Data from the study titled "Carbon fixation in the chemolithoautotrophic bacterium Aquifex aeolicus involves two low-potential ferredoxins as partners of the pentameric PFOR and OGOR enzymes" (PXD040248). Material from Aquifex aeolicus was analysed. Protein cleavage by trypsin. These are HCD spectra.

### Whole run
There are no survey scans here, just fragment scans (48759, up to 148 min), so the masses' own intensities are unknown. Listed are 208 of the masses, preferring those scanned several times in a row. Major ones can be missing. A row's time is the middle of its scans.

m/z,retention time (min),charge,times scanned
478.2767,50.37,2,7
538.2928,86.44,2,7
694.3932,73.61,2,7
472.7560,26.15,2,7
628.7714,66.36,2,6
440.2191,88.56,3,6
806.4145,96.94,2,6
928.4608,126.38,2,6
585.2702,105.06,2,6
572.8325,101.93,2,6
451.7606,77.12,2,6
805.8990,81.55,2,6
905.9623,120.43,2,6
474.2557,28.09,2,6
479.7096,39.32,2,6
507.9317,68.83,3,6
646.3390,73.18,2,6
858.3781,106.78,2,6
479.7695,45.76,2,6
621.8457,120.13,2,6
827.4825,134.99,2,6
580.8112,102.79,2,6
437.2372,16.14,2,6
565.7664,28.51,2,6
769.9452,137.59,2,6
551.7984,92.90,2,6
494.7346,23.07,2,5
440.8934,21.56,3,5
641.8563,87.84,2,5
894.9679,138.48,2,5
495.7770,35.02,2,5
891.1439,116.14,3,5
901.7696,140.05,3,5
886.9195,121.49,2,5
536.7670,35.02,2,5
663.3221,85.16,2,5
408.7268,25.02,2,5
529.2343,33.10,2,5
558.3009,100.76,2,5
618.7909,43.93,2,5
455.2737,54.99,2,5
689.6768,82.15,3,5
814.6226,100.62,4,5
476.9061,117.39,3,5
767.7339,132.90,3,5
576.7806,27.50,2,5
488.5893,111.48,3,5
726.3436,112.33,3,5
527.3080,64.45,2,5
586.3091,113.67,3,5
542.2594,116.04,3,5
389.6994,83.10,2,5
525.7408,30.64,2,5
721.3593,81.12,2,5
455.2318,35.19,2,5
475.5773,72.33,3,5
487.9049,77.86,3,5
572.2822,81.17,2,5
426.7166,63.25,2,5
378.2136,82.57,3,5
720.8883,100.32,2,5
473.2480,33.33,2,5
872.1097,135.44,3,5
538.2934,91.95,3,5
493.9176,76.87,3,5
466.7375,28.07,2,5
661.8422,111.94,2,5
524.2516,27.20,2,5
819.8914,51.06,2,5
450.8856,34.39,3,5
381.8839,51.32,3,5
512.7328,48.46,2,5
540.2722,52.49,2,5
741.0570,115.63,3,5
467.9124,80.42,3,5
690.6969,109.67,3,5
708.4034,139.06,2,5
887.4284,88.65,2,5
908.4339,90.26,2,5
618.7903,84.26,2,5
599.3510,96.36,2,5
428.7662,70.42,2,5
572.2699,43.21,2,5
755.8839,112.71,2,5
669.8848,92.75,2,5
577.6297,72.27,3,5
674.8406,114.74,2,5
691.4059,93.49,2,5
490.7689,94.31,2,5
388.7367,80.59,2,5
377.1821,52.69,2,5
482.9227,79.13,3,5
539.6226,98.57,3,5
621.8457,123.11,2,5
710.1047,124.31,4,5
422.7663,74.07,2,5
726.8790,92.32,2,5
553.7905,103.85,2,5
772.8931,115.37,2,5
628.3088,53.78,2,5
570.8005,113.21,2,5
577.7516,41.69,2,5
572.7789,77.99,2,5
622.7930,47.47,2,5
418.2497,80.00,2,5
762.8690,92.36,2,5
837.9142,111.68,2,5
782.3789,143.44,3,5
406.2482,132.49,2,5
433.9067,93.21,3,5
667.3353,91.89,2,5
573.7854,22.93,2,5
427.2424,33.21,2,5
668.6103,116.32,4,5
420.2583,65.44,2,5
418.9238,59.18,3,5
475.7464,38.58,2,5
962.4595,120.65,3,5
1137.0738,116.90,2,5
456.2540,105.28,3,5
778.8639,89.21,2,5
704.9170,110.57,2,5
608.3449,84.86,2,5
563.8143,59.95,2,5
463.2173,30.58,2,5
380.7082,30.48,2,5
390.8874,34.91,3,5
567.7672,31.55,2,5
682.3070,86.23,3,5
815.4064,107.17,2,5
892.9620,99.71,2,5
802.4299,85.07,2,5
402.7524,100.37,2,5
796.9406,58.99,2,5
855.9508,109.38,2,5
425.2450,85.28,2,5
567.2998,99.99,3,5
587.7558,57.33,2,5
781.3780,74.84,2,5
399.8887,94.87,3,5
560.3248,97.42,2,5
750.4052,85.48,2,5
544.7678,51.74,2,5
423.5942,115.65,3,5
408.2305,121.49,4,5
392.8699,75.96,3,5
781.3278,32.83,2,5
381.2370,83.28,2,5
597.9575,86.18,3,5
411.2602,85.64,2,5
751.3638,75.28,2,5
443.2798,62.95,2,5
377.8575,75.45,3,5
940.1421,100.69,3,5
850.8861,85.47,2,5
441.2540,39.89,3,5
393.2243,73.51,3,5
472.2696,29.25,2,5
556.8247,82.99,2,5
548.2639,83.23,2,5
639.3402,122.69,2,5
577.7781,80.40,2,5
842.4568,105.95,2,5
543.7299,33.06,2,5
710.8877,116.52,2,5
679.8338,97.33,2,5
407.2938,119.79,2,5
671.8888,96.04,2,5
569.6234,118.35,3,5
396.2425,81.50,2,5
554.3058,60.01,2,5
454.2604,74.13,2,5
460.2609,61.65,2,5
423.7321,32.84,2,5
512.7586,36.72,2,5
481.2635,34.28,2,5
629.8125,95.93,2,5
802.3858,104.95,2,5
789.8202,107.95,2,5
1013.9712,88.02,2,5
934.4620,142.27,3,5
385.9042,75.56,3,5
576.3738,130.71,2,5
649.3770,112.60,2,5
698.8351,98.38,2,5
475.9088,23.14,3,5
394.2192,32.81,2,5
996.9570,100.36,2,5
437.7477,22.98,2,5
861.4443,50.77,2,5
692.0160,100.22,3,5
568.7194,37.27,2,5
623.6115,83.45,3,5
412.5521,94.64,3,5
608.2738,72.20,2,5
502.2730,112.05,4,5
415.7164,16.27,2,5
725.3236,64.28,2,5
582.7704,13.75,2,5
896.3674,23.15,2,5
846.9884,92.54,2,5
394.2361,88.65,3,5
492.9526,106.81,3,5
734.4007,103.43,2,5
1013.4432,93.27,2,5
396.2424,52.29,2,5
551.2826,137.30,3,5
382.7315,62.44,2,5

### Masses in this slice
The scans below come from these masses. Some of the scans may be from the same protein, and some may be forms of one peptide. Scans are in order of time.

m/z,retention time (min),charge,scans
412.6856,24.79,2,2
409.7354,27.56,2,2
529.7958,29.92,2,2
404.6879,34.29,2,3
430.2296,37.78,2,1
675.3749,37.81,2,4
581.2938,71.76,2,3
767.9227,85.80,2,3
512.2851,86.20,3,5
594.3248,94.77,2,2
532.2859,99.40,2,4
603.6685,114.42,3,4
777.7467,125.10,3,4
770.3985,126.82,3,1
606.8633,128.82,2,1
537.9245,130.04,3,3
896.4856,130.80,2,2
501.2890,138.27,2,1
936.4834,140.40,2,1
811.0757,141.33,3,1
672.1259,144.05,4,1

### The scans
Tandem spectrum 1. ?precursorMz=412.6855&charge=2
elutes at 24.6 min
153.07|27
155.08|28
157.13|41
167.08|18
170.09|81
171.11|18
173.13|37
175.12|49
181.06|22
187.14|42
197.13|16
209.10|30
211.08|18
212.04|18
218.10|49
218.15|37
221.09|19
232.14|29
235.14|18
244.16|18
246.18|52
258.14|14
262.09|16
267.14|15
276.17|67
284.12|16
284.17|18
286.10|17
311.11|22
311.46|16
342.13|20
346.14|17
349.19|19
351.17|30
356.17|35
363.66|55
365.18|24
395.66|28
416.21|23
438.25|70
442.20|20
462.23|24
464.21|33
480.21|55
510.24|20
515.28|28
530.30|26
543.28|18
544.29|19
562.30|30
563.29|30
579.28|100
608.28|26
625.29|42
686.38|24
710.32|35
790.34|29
Candidate: NMVDM[+15.9949]AK 0.80; else NM[+15.9949]VDMAK 0.15
The fragments leave the site open.
Protein: 5-methyltetrahydropteroyltriglutamate--homocysteine methyltransferase (metE, O67606)
Interpreted peaks for the first candidate: 218.10 is a2, 218.15 is y2, 365.18 is y3, 416.21 is y4-CH4SO, 480.21 is y4, 515.28 is y5-CH4SO, 579.28 is y5, 710.32 is y6

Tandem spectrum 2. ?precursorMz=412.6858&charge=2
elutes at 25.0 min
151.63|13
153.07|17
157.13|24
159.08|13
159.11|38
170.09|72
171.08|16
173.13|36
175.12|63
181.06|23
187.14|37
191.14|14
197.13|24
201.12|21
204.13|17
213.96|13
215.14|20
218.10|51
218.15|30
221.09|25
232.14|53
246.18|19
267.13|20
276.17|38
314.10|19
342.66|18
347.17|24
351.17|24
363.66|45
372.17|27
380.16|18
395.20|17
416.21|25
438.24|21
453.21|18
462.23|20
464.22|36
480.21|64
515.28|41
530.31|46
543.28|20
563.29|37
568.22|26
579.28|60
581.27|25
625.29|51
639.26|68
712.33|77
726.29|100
Candidate: NMVDM[+15.9949]AK 0.80; else NM[+15.9949]VDMAK 0.10
The fragments leave the site open.
Protein: 5-methyltetrahydropteroyltriglutamate--homocysteine methyltransferase (metE, O67606)
Interpreted peaks for the first candidate: 201.12 is y2-NH3, 218.10 is a2, 218.15 is y2, 416.21 is y4-CH4SO, 480.21 is y4, 515.28 is y5-CH4SO, 579.28 is y5

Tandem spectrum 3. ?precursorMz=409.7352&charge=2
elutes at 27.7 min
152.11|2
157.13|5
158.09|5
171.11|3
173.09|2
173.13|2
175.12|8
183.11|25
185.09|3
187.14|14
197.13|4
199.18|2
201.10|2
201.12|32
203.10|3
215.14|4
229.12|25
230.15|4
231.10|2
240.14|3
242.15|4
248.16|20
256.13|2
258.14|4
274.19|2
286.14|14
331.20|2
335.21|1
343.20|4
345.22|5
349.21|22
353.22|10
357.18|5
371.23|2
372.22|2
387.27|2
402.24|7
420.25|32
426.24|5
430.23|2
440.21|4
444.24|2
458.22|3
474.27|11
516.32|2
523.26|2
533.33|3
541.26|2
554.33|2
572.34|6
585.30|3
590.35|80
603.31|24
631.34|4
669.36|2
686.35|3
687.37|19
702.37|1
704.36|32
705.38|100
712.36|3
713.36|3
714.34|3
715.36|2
Candidate: LDGIATTK 0.99
Protein: 5-methyltetrahydropteroyltriglutamate--homocysteine methyltransferase (metE, O67606)
Interpreted peaks: 171.11 is internal GI, 173.09 is internal AT, 185.09 is internal TT-H2O, 201.12 is a2, 203.10 is internal TT, 229.12 is b2, 230.15 is y2-H2O, 242.15 is internal GIA, 248.16 is y2, 258.14 is a3, 286.14 is b3, 331.20 is y3-H2O, 343.20 is internal GIAT, 349.21 is y3, 357.18 is internal DGIA, 402.24 is y4-H2O, 420.25 is y4, 533.33 is y5, 572.34 is y6-H2O, 590.35 is y6, 687.37 is y7-H2O, 705.38 is y7

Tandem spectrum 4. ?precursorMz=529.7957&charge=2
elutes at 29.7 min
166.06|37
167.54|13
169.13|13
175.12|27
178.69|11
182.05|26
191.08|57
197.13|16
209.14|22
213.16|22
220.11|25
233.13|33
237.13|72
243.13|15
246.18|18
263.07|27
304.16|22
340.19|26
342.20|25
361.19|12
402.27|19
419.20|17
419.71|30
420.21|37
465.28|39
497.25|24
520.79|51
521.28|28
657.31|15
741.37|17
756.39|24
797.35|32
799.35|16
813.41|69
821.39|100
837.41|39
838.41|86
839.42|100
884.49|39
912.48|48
Candidate: ELREEVGVK 0.99
Protein: 5-methyltetrahydropteroyltriglutamate--homocysteine methyltransferase (metE, O67606)
Interpreted peaks: 243.13 is b2, 246.18 is y2, 402.27 is y4, 465.28 is y8++, 520.79 is precursor-H2O++, 521.28 is precursor-NH3++, 657.31 is b5, 756.39 is b6, 813.41 is b7, 884.49 is a8, 912.48 is b8

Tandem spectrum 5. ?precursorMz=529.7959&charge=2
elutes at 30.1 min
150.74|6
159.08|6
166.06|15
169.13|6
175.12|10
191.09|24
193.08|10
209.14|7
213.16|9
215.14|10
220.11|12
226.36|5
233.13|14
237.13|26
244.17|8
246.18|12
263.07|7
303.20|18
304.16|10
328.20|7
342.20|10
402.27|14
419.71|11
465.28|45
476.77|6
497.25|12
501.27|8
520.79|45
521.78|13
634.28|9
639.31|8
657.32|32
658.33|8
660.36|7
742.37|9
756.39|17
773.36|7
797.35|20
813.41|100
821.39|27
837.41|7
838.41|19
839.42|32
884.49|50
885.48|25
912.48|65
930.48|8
The same precursor as scan 4 and at about the same time. Shared peaks include that scan's b5, b6, b7, b8, y2, y4 and y8++.
Candidate: ELREEVGVK 0.99
Protein: 5-methyltetrahydropteroyltriglutamate--homocysteine methyltransferase (metE, O67606)
Interpreted peaks: 215.14 is a2, 246.18 is y2, 303.20 is y3, 402.27 is y4, 465.28 is y8++, 520.79 is precursor-H2O++, 639.31 is b5-H2O, 657.32 is b5, 660.36 is y6, 756.39 is b6, 813.41 is b7, 884.49 is a8, 912.48 is b8

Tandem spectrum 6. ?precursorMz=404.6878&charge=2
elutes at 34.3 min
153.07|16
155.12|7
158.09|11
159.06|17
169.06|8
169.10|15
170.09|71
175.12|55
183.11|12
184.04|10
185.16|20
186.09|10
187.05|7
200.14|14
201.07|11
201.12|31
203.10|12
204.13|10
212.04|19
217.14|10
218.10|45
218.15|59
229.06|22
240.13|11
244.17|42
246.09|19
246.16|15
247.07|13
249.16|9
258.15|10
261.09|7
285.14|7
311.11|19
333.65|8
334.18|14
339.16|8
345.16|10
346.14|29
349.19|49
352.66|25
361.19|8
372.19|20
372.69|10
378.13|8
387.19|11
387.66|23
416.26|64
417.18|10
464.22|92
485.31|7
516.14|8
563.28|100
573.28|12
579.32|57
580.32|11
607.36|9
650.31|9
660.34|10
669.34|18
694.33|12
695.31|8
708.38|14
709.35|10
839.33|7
Candidate: NMVDMAK 0.99
Protein: 5-methyltetrahydropteroyltriglutamate--homocysteine methyltransferase (metE, O67606)
Interpreted peaks: 200.14 is y2-H2O, 201.12 is y2-NH3, 218.10 is a2, 218.15 is y2, 229.06 is b2-NH3, 246.09 is b2, 345.16 is b3, 346.14 is internal MVD, 349.19 is y3, 417.18 is internal VDMA, 464.22 is y4, 563.28 is y5, 694.33 is y6

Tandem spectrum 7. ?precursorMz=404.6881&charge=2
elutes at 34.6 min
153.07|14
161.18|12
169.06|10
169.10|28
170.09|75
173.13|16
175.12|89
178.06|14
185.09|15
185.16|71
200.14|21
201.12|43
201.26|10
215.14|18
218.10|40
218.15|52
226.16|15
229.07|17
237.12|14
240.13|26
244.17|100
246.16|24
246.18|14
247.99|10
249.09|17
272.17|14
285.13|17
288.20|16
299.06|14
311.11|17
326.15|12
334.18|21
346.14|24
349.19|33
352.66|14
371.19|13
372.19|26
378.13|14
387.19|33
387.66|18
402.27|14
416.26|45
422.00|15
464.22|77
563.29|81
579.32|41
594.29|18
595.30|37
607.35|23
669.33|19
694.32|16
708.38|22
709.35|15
Same precursor as scan 6 and at about the same time. Recurring here: scan 6's y2, y3, y4, y5 and y6.
Candidate: NMVDMAK 0.99
Protein: 5-methyltetrahydropteroyltriglutamate--homocysteine methyltransferase (metE, O67606)
Interpreted peaks: 200.14 is y2-H2O, 201.12 is y2-NH3, 218.10 is a2, 218.15 is y2, 229.07 is b2-NH3, 346.14 is internal MVD, 349.19 is y3, 464.22 is y4, 563.29 is y5, 694.32 is y6

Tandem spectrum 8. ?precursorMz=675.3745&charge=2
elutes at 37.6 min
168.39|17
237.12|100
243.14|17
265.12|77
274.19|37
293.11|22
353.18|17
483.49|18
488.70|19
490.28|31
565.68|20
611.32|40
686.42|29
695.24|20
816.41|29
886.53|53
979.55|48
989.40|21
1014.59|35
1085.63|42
Candidate: TYAQSLTNKPVK 0.90
Protein: 5-methyltetrahydropteroyltriglutamate--homocysteine methyltransferase (metE, O67606)
Interpreted peaks: 237.12 is a2, 265.12 is b2, 686.42 is y6, 886.53 is y8, 1014.59 is y9, 1085.63 is y10

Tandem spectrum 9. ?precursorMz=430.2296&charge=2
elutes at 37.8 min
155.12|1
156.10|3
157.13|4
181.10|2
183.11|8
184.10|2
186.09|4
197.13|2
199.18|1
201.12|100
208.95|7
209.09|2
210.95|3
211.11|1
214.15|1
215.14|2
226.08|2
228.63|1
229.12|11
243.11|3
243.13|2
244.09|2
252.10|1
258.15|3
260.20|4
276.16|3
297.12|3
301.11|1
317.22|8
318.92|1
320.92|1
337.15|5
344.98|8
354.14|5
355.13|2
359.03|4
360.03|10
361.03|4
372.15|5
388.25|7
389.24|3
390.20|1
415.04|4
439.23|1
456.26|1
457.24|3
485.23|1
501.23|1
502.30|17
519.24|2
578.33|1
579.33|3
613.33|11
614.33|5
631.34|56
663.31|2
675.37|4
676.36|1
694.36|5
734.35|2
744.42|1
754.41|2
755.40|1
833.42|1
Candidate: DLENAGIK 0.99
Protein: 5-methyltetrahydropteroyltriglutamate--homocysteine methyltransferase (metE, O67606)
Interpreted peaks: 186.09 is internal NA, 201.12 is a2, 211.11 is b2-H2O, 215.14 is internal LE-CO, 226.08 is internal EN-H2O, 229.12 is b2, 243.11 is internal NAG, 243.13 is internal LE, 244.09 is internal EN, 260.20 is y2, 317.22 is y3, 372.15 is internal ENAG, 388.25 is y4, 502.30 is y5, 613.33 is y6-H2O, 631.34 is y6, 744.42 is y7

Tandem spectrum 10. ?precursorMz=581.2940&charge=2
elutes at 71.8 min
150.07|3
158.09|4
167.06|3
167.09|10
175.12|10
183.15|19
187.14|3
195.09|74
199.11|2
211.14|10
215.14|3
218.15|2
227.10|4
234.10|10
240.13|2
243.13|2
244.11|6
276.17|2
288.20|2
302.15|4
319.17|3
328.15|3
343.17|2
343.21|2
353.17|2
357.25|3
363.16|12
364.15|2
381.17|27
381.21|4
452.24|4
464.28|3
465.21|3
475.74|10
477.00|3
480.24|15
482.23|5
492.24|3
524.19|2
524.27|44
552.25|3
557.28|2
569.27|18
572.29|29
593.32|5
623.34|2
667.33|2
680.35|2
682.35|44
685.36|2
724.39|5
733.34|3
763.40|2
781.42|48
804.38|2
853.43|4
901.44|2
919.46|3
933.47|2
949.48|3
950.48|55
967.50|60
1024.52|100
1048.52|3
Candidate: HGWVLSYGSR 0.99
Protein: 5-methyltetrahydropteroyltriglutamate--homocysteine methyltransferase (metE, O67606)
Interpreted peaks: 158.09 is y1-NH3, 167.09 is a2, 175.12 is y1, 195.09 is b2, 244.11 is internal GW, 302.15 is y3-NH3, 319.17 is y3, 353.17 is a3, 363.16 is b3-H2O, 381.17 is b3, 452.24 is a4, 465.21 is y4-NH3, 475.74 is y8-NH3++, 480.24 is b4, 482.23 is y4, 569.27 is y5, 572.29 is precursor-H2O++, 593.32 is b5, 680.35 is b6, 682.35 is y6, 781.42 is y7, 950.48 is y8-NH3, 967.50 is y8, 1024.52 is y9
Apparently also in the isolation window: LPPETLEYAK (2+, m/z 580.81): 211.14 is b2, 218.15 is y2, 381.21 is y3, 623.34 is y5, 724.39 is y6, 853.43 is y7

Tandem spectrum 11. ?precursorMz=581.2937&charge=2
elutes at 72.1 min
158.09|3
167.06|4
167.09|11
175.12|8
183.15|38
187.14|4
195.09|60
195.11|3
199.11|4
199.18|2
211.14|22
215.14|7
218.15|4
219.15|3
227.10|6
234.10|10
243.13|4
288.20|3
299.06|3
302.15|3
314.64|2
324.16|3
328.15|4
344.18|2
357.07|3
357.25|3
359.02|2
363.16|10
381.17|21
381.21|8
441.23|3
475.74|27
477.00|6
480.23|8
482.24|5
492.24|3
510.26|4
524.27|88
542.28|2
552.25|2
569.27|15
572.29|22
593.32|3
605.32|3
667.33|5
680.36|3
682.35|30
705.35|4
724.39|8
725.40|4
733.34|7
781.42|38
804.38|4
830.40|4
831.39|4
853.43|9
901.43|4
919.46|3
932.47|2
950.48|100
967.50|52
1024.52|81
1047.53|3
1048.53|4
Same precursor as scan 10 and at about the same time. The peaks in common include that scan's b6, y1, y4, y5, y6, y7, y8 and y9.
Candidate: HGWVLSYGSR 0.99
Protein: 5-methyltetrahydropteroyltriglutamate--homocysteine methyltransferase (metE, O67606)
Interpreted peaks: 158.09 is y1-NH3, 167.09 is a2, 175.12 is y1, 195.09 is b2, 302.15 is y3-NH3, 363.16 is b3-H2O, 381.17 is b3, 475.74 is y8-NH3++, 480.23 is b4, 482.24 is y4, 569.27 is y5, 572.29 is precursor-H2O++, 593.32 is b5, 680.36 is b6, 682.35 is y6, 781.42 is y7, 967.50 is y8, 1024.52 is y9
Apparently also in the isolation window: LPPETLEYAK (2+, m/z 580.81): 211.14 is b2, 218.15 is y2, 381.21 is y3, 510.26 is y4, 724.39 is y6, 853.43 is y7, 950.48 is y8, 1047.53 is y9

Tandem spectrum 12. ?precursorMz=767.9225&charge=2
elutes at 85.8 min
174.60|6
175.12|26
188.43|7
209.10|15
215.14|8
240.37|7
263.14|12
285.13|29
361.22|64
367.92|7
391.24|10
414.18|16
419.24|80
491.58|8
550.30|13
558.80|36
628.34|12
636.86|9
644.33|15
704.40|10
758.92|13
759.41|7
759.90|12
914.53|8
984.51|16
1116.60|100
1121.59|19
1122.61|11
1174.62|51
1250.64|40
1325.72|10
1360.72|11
Candidate: VYRPPIIYGDVSR 0.75
Protein: 5-methyltetrahydropteroyltriglutamate--homocysteine methyltransferase (metE, O67606), if the peptide is right
Interpreted peaks: 175.12 is y1, 263.14 is b2, 361.22 is y3, 391.24 is a3, 419.24 is b3, 550.30 is y10-NH3++, 558.80 is y10++, 628.34 is b11-H2O++, 636.86 is y11++, 758.92 is precursor-H2O++, 759.41 is precursor-NH3++, 1116.60 is y10, 1174.62 is b10, 1360.72 is b12

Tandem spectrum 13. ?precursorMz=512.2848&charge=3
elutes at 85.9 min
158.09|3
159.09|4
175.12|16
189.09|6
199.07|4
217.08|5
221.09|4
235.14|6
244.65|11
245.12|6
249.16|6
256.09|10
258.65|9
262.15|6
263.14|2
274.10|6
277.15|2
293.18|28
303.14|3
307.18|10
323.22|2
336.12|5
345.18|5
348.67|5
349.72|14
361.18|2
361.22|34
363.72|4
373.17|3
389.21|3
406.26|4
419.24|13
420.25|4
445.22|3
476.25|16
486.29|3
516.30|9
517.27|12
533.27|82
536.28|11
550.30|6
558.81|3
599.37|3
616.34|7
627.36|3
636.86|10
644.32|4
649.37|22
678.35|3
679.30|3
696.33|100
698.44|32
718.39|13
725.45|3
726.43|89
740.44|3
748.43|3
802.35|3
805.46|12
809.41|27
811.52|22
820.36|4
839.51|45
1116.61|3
Candidate: VYRPPIIYGDVSR 0.99
Protein: 5-methyltetrahydropteroyltriglutamate--homocysteine methyltransferase (metE, O67606)
Interpreted peaks: 158.09 is y1-NH3, 175.12 is y1, 221.09 is internal YG, 235.14 is a2, 249.16 is internal IY-CO, 258.65 is b4++, 262.15 is y2, 263.14 is b2, 277.15 is internal IY, 307.18 is b5++, 336.12 is internal YGD, 348.67 is y6++, 361.22 is y3, 363.72 is b6++, 419.24 is b3, 476.25 is y4, 533.27 is y5, 550.30 is y10-NH3++, 558.81 is y10++, 636.86 is y11++, 679.30 is y6-NH3, 696.33 is y6, 698.44 is a6, 718.39 is y12++, 726.43 is b6, 809.41 is y7, 811.52 is a7, 839.51 is b7, 1116.61 is y10

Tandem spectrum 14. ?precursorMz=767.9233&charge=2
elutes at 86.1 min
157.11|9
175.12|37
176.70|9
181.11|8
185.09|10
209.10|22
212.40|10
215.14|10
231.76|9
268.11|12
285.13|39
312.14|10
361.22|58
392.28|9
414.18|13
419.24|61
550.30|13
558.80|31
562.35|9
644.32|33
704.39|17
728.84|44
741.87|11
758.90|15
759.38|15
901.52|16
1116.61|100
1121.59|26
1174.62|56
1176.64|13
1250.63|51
The same neutral mass as scan 13, in a different charge state and at about the same time. The peaks in common include scan 13's b3, y1, y3, y10 and y10++.
Candidate: VYRPPIIYGDVSR 0.65
Protein: 5-methyltetrahydropteroyltriglutamate--homocysteine methyltransferase (metE, O67606), if the peptide is right
Interpreted peaks: 157.11 is y1-H2O, 175.12 is y1, 361.22 is y3, 419.24 is b3, 550.30 is y10-NH3++, 558.80 is y10++, 1116.61 is y10, 1174.62 is b10

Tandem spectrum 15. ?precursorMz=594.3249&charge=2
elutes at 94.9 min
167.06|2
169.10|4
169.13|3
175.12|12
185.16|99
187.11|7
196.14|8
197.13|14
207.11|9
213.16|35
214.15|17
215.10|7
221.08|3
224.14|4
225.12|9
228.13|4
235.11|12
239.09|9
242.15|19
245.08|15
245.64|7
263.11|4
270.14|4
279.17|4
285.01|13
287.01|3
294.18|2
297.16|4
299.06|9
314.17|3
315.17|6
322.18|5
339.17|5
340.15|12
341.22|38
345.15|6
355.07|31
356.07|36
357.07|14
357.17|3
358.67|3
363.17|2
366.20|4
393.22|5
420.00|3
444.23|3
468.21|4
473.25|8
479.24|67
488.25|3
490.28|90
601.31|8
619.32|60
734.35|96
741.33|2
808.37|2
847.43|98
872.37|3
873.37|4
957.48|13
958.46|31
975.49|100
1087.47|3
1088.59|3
Candidate: VIQIDEPAFR 0.99
Protein: 5-methyltetrahydropteroyltriglutamate--homocysteine methyltransferase (metE, O67606)
Interpreted peaks: 169.10 is internal PA, 175.12 is y1, 185.16 is a2, 213.16 is b2, 214.15 is internal IQ-CO, 242.15 is internal IQ, 245.08 is internal DE, 322.18 is y2, 341.22 is b3, 357.17 is internal QID, 358.67 is y6-H2O++, 393.22 is y3, 473.25 is y4-NH3, 479.24 is y8-H2O++, 488.25 is y8++, 490.28 is y4, 601.31 is y5-H2O, 619.32 is y5, 734.35 is y6, 847.43 is y7, 957.48 is y8-H2O, 958.46 is y8-NH3, 975.49 is y8

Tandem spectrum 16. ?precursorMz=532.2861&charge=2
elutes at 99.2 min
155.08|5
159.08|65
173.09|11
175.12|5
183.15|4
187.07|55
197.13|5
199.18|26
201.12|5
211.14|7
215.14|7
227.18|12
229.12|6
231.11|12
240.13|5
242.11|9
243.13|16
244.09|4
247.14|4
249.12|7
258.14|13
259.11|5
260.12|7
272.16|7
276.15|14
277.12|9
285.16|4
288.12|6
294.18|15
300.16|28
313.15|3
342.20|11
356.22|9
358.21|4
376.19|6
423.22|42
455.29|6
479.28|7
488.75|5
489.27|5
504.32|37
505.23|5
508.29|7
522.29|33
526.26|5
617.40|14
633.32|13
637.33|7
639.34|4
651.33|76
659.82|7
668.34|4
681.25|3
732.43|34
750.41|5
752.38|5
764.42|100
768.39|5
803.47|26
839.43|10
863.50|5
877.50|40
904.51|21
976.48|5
Candidate: GEIIEVFEK 0.99
Protein: 5-methyltetrahydropteroyltriglutamate--homocysteine methyltransferase (metE, O67606)
Interpreted peaks: 159.08 is a2, 187.07 is b2, 199.18 is internal II-CO, 201.12 is internal EV-CO, 215.14 is internal EI-CO, 227.18 is internal II, 229.12 is internal EV, 243.13 is internal EI, 247.14 is internal VF, 249.12 is internal FE-CO, 258.14 is y2-H2O, 259.11 is internal FE-H2O, 272.16 is a3, 276.15 is y2, 277.12 is internal FE, 300.16 is b3, 342.20 is internal IEV, 356.22 is internal EII, 376.19 is internal EVF, 423.22 is y3, 455.29 is internal IIEV, 489.27 is internal IEVF, 505.23 is internal EVFE, 522.29 is y4, 633.32 is y5-H2O, 651.33 is y5, 764.42 is y6, 877.50 is y7

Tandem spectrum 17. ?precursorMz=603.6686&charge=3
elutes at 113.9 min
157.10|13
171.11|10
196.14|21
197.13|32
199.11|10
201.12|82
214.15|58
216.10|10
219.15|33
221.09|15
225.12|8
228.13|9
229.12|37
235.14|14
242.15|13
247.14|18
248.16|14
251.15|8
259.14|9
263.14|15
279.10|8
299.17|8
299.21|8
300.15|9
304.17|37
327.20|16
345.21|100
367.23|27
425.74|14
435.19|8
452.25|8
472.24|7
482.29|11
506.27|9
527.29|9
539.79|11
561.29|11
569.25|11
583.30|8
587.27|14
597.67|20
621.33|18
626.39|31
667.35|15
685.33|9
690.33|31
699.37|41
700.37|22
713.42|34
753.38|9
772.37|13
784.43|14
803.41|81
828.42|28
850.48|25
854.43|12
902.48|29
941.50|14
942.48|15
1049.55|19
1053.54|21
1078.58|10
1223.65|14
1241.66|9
Candidate: QIGIGVYDIHSPAIPTK 0.99
Protein: 5-methyltetrahydropteroyltriglutamate--homocysteine methyltransferase (metE, O67606)
Interpreted peaks: 157.10 is internal GV, 171.11 is internal IG, 199.11 is internal PT, 201.12 is internal DI-CO, 214.15 is a2, 225.12 is b2-NH3, 228.13 is internal GIG, 229.12 is internal DI, 235.14 is internal VY-CO, 242.15 is b2, 248.16 is y2, 251.15 is internal IH, 263.14 is internal VY, 279.10 is internal YD, 299.17 is b3, 327.20 is y3-H2O, 345.21 is y3, 425.74 is y8++, 435.19 is internal GVYD, 452.25 is b5-NH3, 482.29 is y9++, 539.79 is y10++, 583.30 is b11-H2O++, 597.67 is precursor-H2O+++, 621.33 is y11++, 626.39 is y6, 667.35 is b13-H2O++, 699.37 is y13++, 713.42 is y7, 784.43 is y15++, 828.42 is b8-H2O, 850.48 is y8, 941.50 is b9-H2O, 942.48 is b9-NH3, 1078.58 is y10, 1223.65 is y11-H2O, 1241.66 is y11

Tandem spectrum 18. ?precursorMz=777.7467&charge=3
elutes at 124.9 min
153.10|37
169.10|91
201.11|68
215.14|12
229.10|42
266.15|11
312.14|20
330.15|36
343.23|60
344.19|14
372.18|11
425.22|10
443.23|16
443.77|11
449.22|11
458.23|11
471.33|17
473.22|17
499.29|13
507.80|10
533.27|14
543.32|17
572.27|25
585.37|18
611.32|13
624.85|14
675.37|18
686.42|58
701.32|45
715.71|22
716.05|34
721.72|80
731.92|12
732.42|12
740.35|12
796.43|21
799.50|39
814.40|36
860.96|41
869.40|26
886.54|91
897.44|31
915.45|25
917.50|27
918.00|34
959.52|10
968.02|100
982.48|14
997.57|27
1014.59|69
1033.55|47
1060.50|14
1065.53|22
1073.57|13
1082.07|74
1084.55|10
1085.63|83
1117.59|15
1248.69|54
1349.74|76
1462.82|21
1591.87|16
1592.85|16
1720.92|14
Relative to scan 8, the neutral mass is about 981.48 Da heavier. Shared peaks include scan 8's y6, y8, y9 and y10.
Candidate: PAPMTLEEITYAQSLTNKPVK 0.99
Protein: 5-methyltetrahydropteroyltriglutamate--homocysteine methyltransferase (metE, O67606)
Interpreted peaks: 169.10 is b2, 201.11 is internal PM-CO, 215.14 is internal TL, 229.10 is internal PM, 266.15 is b3, 312.14 is internal PMT-H2O, 330.15 is internal PMT, 343.23 is y3, 372.18 is internal LEE, 443.23 is internal PMTL, 443.77 is y8++, 471.33 is y4, 473.22 is internal TLEE, 499.29 is y9-NH3++, 507.80 is y9++, 543.32 is y10++, 572.27 is internal PMTLE, 585.37 is y5, 611.32 is b6, 624.85 is y11++, 675.37 is y12++, 686.42 is y6, 701.32 is internal PMTLEE, 721.72 is y19+++, 731.92 is y13++, 732.42 is y13++ 13C, 796.43 is y14++, 799.50 is y7, 860.96 is y15++, 886.54 is y8, 917.50 is y16++, 918.00 is y16++ 13C, 959.52 is y17-NH3++, 968.02 is y17++, 982.48 is b9, 997.57 is y9-NH3, 1014.59 is y9, 1033.55 is y18++, 1065.53 is b10-H2O, 1073.57 is y19-NH3++, 1082.07 is y19++, 1084.55 is b20-NH3++, 1085.63 is y10, 1117.59 is y20++, 1248.69 is y11, 1349.74 is y12, 1462.82 is y13, 1591.87 is y14, 1720.92 is y15

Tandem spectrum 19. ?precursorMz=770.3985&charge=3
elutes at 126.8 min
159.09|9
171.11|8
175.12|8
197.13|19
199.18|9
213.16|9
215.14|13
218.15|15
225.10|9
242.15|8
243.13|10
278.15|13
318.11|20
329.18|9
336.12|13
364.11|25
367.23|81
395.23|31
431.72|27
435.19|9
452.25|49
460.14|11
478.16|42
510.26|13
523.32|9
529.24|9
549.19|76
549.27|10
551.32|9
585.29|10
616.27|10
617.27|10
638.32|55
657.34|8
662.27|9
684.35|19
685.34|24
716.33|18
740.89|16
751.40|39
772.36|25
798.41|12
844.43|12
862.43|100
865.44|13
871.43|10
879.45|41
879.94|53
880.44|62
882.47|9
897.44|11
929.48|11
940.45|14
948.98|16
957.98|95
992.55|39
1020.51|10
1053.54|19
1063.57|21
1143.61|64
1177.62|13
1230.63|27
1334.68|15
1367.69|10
Candidate: [-17.0265]-QIGIGVYDIHSPAIPTKEEMK 0.99
Protein: 5-methyltetrahydropteroyltriglutamate--homocysteine methyltransferase (metE, O67606)
Interpreted peaks: 171.11 is internal IG, 197.13 is a2, 225.10 is internal HS, 278.15 is y2, 367.23 is a4, 395.23 is b4, 431.72 is y7++, 435.19 is internal GVYD, 452.25 is b5, 523.32 is a6, 529.24 is internal YDIH, 551.32 is b6, 585.29 is internal PTKEE, 684.35 is y12++, 740.89 is y13++, 798.41 is y14++, 844.43 is y7-H2O, 862.43 is y7, 871.43 is y15-NH3++, 879.94 is y15++, 880.44 is y15++ 13C, 929.48 is y16++, 948.98 is y17-H2O++, 957.98 is y17++, 1143.61 is y10, 1230.63 is y11, 1334.68 is b13, 1367.69 is y12

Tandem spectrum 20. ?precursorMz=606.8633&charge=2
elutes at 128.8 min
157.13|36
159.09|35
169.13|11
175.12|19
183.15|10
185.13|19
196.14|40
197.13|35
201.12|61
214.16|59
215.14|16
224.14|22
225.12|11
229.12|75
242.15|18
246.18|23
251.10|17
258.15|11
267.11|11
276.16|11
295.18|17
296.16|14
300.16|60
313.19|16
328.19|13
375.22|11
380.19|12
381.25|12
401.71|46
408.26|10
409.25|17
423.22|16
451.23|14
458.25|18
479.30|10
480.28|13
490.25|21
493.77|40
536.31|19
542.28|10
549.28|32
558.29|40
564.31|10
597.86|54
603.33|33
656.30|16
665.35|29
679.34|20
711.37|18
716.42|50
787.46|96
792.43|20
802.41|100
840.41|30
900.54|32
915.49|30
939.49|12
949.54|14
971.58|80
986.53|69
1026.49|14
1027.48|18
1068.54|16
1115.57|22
Candidate: QIALALLDEVK 0.99
Protein: 5-methyltetrahydropteroyltriglutamate--homocysteine methyltransferase (metE, O67606)
Interpreted peaks: 214.16 is a2, 224.14 is b2-H2O, 225.12 is b2-NH3, 242.15 is b2, 246.18 is y2, 295.18 is b3-H2O, 296.16 is b3-NH3, 313.19 is b3, 375.22 is y3, 408.26 is b4-H2O, 409.25 is b4-NH3, 479.30 is b5-H2O, 480.28 is b5-NH3, 490.25 is y4, 597.86 is precursor-H2O++, 603.33 is y5, 716.42 is y6, 787.46 is y7, 900.54 is y8, 949.54 is b9-H2O, 971.58 is y9

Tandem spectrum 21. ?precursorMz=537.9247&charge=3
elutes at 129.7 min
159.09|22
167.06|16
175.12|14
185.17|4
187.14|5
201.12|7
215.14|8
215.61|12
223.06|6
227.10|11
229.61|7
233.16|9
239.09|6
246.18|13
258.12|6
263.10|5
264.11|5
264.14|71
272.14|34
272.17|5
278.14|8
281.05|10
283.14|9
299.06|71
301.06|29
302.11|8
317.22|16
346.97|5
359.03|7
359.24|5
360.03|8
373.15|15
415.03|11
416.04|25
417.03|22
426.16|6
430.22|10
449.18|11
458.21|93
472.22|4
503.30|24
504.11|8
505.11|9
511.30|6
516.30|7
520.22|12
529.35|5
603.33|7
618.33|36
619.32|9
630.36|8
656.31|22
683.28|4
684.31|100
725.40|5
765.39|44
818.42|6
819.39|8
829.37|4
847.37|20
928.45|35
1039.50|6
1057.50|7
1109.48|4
Candidate: RDWPEYFDWAVK 0.99
Protein: 5-methyltetrahydropteroyltriglutamate--homocysteine methyltransferase (metE, O67606)
Interpreted peaks: 159.09 is imm(W), 227.10 is internal PE, 229.61 is b3++, 246.18 is y2, 258.12 is internal WA, 263.10 is internal FD, 272.14 is b2, 278.14 is b4++, 302.11 is internal DW, 317.22 is y3, 373.15 is internal DWA, 426.16 is internal YFD, 430.22 is a3, 449.18 is internal FDW, 458.21 is b3, 472.22 is internal DWAV, 503.30 is y4, 520.22 is internal FDWA, 618.33 is y5, 656.31 is a5, 684.31 is b5, 765.39 is y6, 829.37 is b6-H2O, 847.37 is b6, 928.45 is y7, 1039.50 is y8-H2O, 1057.50 is y8, 1109.48 is b8

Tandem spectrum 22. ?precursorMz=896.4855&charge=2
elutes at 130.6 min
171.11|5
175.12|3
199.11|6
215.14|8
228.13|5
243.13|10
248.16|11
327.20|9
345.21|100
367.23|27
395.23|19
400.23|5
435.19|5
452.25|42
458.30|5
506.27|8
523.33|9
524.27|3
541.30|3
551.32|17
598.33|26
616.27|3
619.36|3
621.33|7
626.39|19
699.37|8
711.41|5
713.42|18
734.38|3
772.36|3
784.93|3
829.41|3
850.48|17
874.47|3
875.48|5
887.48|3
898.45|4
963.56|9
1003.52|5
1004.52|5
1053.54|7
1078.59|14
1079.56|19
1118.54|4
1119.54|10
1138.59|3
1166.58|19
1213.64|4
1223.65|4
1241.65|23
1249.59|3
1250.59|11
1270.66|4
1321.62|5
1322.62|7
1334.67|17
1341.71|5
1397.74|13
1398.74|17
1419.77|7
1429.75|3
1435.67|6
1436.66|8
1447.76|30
Relative to scan 17, this peptide measures about 17.03 Da lighter. The peaks in common include scan 17's y3, y6, y7, y8, y10, y11, y11++ and y13++.
Candidate: [-17.0265]-QIGIGVYDIHSPAIPTK 0.99
Protein: 5-methyltetrahydropteroyltriglutamate--homocysteine methyltransferase (metE, O67606)
Interpreted peaks: 171.11 is internal IG, 199.11 is internal PT, 228.13 is internal GIG, 248.16 is y2, 327.20 is y3-H2O, 345.21 is y3, 367.23 is a4, 395.23 is b4, 435.19 is internal GVYD, 452.25 is b5, 458.30 is y4, 551.32 is b6, 621.33 is y11++, 626.39 is y6, 699.37 is y13++, 713.42 is y7, 829.41 is b8, 850.48 is y8, 887.48 is precursor-H2O++, 963.56 is y9, 1078.59 is y10, 1138.59 is a11, 1166.58 is b11, 1223.65 is y11-H2O, 1241.65 is y11, 1334.67 is b13, 1397.74 is y13, 1398.74 is y13 13C, 1419.77 is a14, 1429.75 is b14-H2O, 1447.76 is b14
Apparently also in the isolation window: ELLNAMDEYIPTPQR (2+, m/z 895.44): 175.12 is y1, 243.13 is b2, 400.23 is y3, 541.30 is b5, 598.33 is y5, 711.41 is y6, 874.47 is y7, 1003.52 is y8, 1118.54 is y9, 1249.59 is y10

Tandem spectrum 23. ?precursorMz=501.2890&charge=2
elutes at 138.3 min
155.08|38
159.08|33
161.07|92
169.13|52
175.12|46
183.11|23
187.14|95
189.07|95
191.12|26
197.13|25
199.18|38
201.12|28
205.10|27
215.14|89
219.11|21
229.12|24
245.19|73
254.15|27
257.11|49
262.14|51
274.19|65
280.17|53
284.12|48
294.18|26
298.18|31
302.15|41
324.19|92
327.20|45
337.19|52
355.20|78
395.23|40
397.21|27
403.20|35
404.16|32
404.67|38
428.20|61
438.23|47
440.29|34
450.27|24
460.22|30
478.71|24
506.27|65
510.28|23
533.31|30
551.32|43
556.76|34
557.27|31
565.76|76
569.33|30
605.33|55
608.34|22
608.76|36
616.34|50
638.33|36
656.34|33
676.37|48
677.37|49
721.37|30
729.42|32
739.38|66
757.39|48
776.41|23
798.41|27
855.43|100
Candidate: GMLTGPVTIL 0.99
Protein: 5-methyltetrahydropteroyltriglutamate--homocysteine methyltransferase (metE, O67606)
Interpreted peaks: 161.07 is a2, 189.07 is b2, 245.19 is y2, 254.15 is internal GPV, 280.17 is internal PVT-H2O, 298.18 is internal PVT, 302.15 is b3, 355.20 is internal TGPV, 403.20 is b4, 460.22 is b5, 557.27 is b6, 638.33 is b7-H2O, 656.34 is b7, 739.38 is b8-H2O, 757.39 is b8

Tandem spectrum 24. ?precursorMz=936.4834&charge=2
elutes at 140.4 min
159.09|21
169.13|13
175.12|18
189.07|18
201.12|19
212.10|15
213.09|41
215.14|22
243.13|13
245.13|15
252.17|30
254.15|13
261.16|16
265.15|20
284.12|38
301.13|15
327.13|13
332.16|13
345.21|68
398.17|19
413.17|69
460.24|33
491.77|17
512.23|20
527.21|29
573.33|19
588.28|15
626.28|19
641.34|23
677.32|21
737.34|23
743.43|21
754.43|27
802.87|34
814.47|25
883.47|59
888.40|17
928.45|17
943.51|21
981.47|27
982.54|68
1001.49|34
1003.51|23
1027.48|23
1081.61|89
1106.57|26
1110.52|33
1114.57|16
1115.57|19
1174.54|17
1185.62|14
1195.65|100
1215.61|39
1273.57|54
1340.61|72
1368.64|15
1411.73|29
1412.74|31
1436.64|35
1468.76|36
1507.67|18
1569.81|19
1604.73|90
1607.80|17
Candidate: GMLTGPVTILNWSYYR selected as M+1 0.90
Protein: 5-methyltetrahydropteroyltriglutamate--homocysteine methyltransferase (metE, O67606)
Interpreted peaks: 159.09 is imm(W), 175.12 is y1, 189.07 is b2, 588.28 is y4, 888.40 is y6, 1001.49 is y7, 1114.57 is y8, 1115.57 is y8 13C, 1215.61 is y9, 1411.73 is y11, 1412.74 is y11 13C, 1468.76 is y12, 1569.81 is y13

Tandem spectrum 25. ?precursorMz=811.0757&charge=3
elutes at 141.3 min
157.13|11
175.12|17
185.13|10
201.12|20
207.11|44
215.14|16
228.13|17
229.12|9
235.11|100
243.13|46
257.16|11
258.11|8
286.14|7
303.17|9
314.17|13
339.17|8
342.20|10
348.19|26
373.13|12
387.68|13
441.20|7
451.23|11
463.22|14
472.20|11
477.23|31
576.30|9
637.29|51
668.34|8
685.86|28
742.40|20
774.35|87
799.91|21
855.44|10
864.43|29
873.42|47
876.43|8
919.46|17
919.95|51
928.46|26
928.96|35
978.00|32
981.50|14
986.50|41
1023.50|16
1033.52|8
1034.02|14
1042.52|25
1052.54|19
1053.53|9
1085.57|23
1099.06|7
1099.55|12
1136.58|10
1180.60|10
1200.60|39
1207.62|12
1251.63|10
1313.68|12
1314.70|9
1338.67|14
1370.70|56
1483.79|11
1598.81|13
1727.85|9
Candidate: YAIEVQEDIGLDVLVHGEFER 0.99
Protein: 5-methyltetrahydropteroyltriglutamate--homocysteine methyltransferase (metE, O67606)
Interpreted peaks: 157.13 is internal AI-CO, 175.12 is y1, 185.13 is internal AI, 201.12 is internal EV-CO, 207.11 is a2, 215.14 is internal IE-CO, 228.13 is internal VQ, 229.12 is internal EV, 235.11 is b2, 243.13 is internal IE, 258.11 is internal QE, 286.14 is internal DIG, 314.17 is internal AIE, 342.20 is internal IEV, 348.19 is b3, 373.13 is internal QED, 387.68 is y6++, 451.23 is y3, 472.20 is internal VQED, 477.23 is b4, 576.30 is b5, 637.29 is y5, 685.86 is y12++, 742.40 is y13++, 774.35 is y6, 799.91 is y14++, 864.43 is y15++, 873.42 is y7, 919.46 is y16-H2O++, 919.95 is y16-NH3++, 928.46 is y16++, 928.96 is y16++ 13C, 978.00 is y17++, 986.50 is y8, 1033.52 is y18-H2O++, 1034.02 is y18-H2O++ 13C, 1042.52 is y18++, 1085.57 is y9, 1099.06 is y19++, 1099.55 is y19++ 13C, 1200.60 is y10, 1313.68 is y11, 1370.70 is y12, 1483.79 is y13, 1598.81 is y14, 1727.85 is y15

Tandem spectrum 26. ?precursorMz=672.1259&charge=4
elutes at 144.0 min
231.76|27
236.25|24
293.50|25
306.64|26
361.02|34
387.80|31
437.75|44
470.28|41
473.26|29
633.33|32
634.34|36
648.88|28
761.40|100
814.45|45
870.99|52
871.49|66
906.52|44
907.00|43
Candidate: REIAYQIALALLDEVKDLENAGIK 0.90
Protein: 5-methyltetrahydropteroyltriglutamate--homocysteine methyltransferase (metE, O67606)
Interpreted peaks: 437.75 is b7++, 470.28 is b4, 473.26 is b8++, 633.33 is b5, 761.40 is b6, 814.45 is y15++, 870.99 is y16++, 871.49 is y16++ 13C, 906.52 is y17++

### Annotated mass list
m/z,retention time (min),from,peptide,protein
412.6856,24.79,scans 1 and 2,NMVDM[+15.9949]AK (site uncertain),metE
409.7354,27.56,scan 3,LDGIATTK,metE
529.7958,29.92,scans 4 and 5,ELREEVGVK,metE
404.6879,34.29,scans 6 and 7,NMVDMAK,metE
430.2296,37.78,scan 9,DLENAGIK,metE
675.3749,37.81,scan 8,TYAQSLTNKPVK,metE
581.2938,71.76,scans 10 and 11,HGWVLSYGSR,metE
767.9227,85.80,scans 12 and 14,VYRPPIIYGDVSR (uncertain),"metE, if the peptide is right"
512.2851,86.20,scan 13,VYRPPIIYGDVSR,metE
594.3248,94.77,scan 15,VIQIDEPAFR,metE
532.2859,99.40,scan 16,GEIIEVFEK,metE
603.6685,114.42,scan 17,QIGIGVYDIHSPAIPTK,metE
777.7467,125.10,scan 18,PAPMTLEEITYAQSLTNKPVK,metE
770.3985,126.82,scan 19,[-17.0265]-QIGIGVYDIHSPAIPTKEEMK,metE
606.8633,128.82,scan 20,QIALALLDEVK,metE
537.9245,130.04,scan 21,RDWPEYFDWAVK,metE
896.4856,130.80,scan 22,[-17.0265]-QIGIGVYDIHSPAIPTK,metE
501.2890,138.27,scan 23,GMLTGPVTIL,metE
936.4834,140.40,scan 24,GMLTGPVTILNWSYYR selected as M+1,metE
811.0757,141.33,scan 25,YAIEVQEDIGLDVLVHGEFER,metE
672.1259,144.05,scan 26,REIAYQIALALLDEVKDLENAGIK,metE

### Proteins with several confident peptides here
- Scans 1, 2, 3, 4, 5, 6, 7, 8, 9, 10, 11, 13, 15, 16, 17, 18, 19, 20, 21, 22, 23, 24, 25 and 26: 18 peptides of 5-methyltetrahydropteroyltriglutamate--homocysteine methyltransferase (metE, O67606). These scans cover residues 470-490, 501-568, 574-607, 615-626, 673-681, 688-708 and 745-760 of its 761 residues. Scans 12 and 14 may belong here too.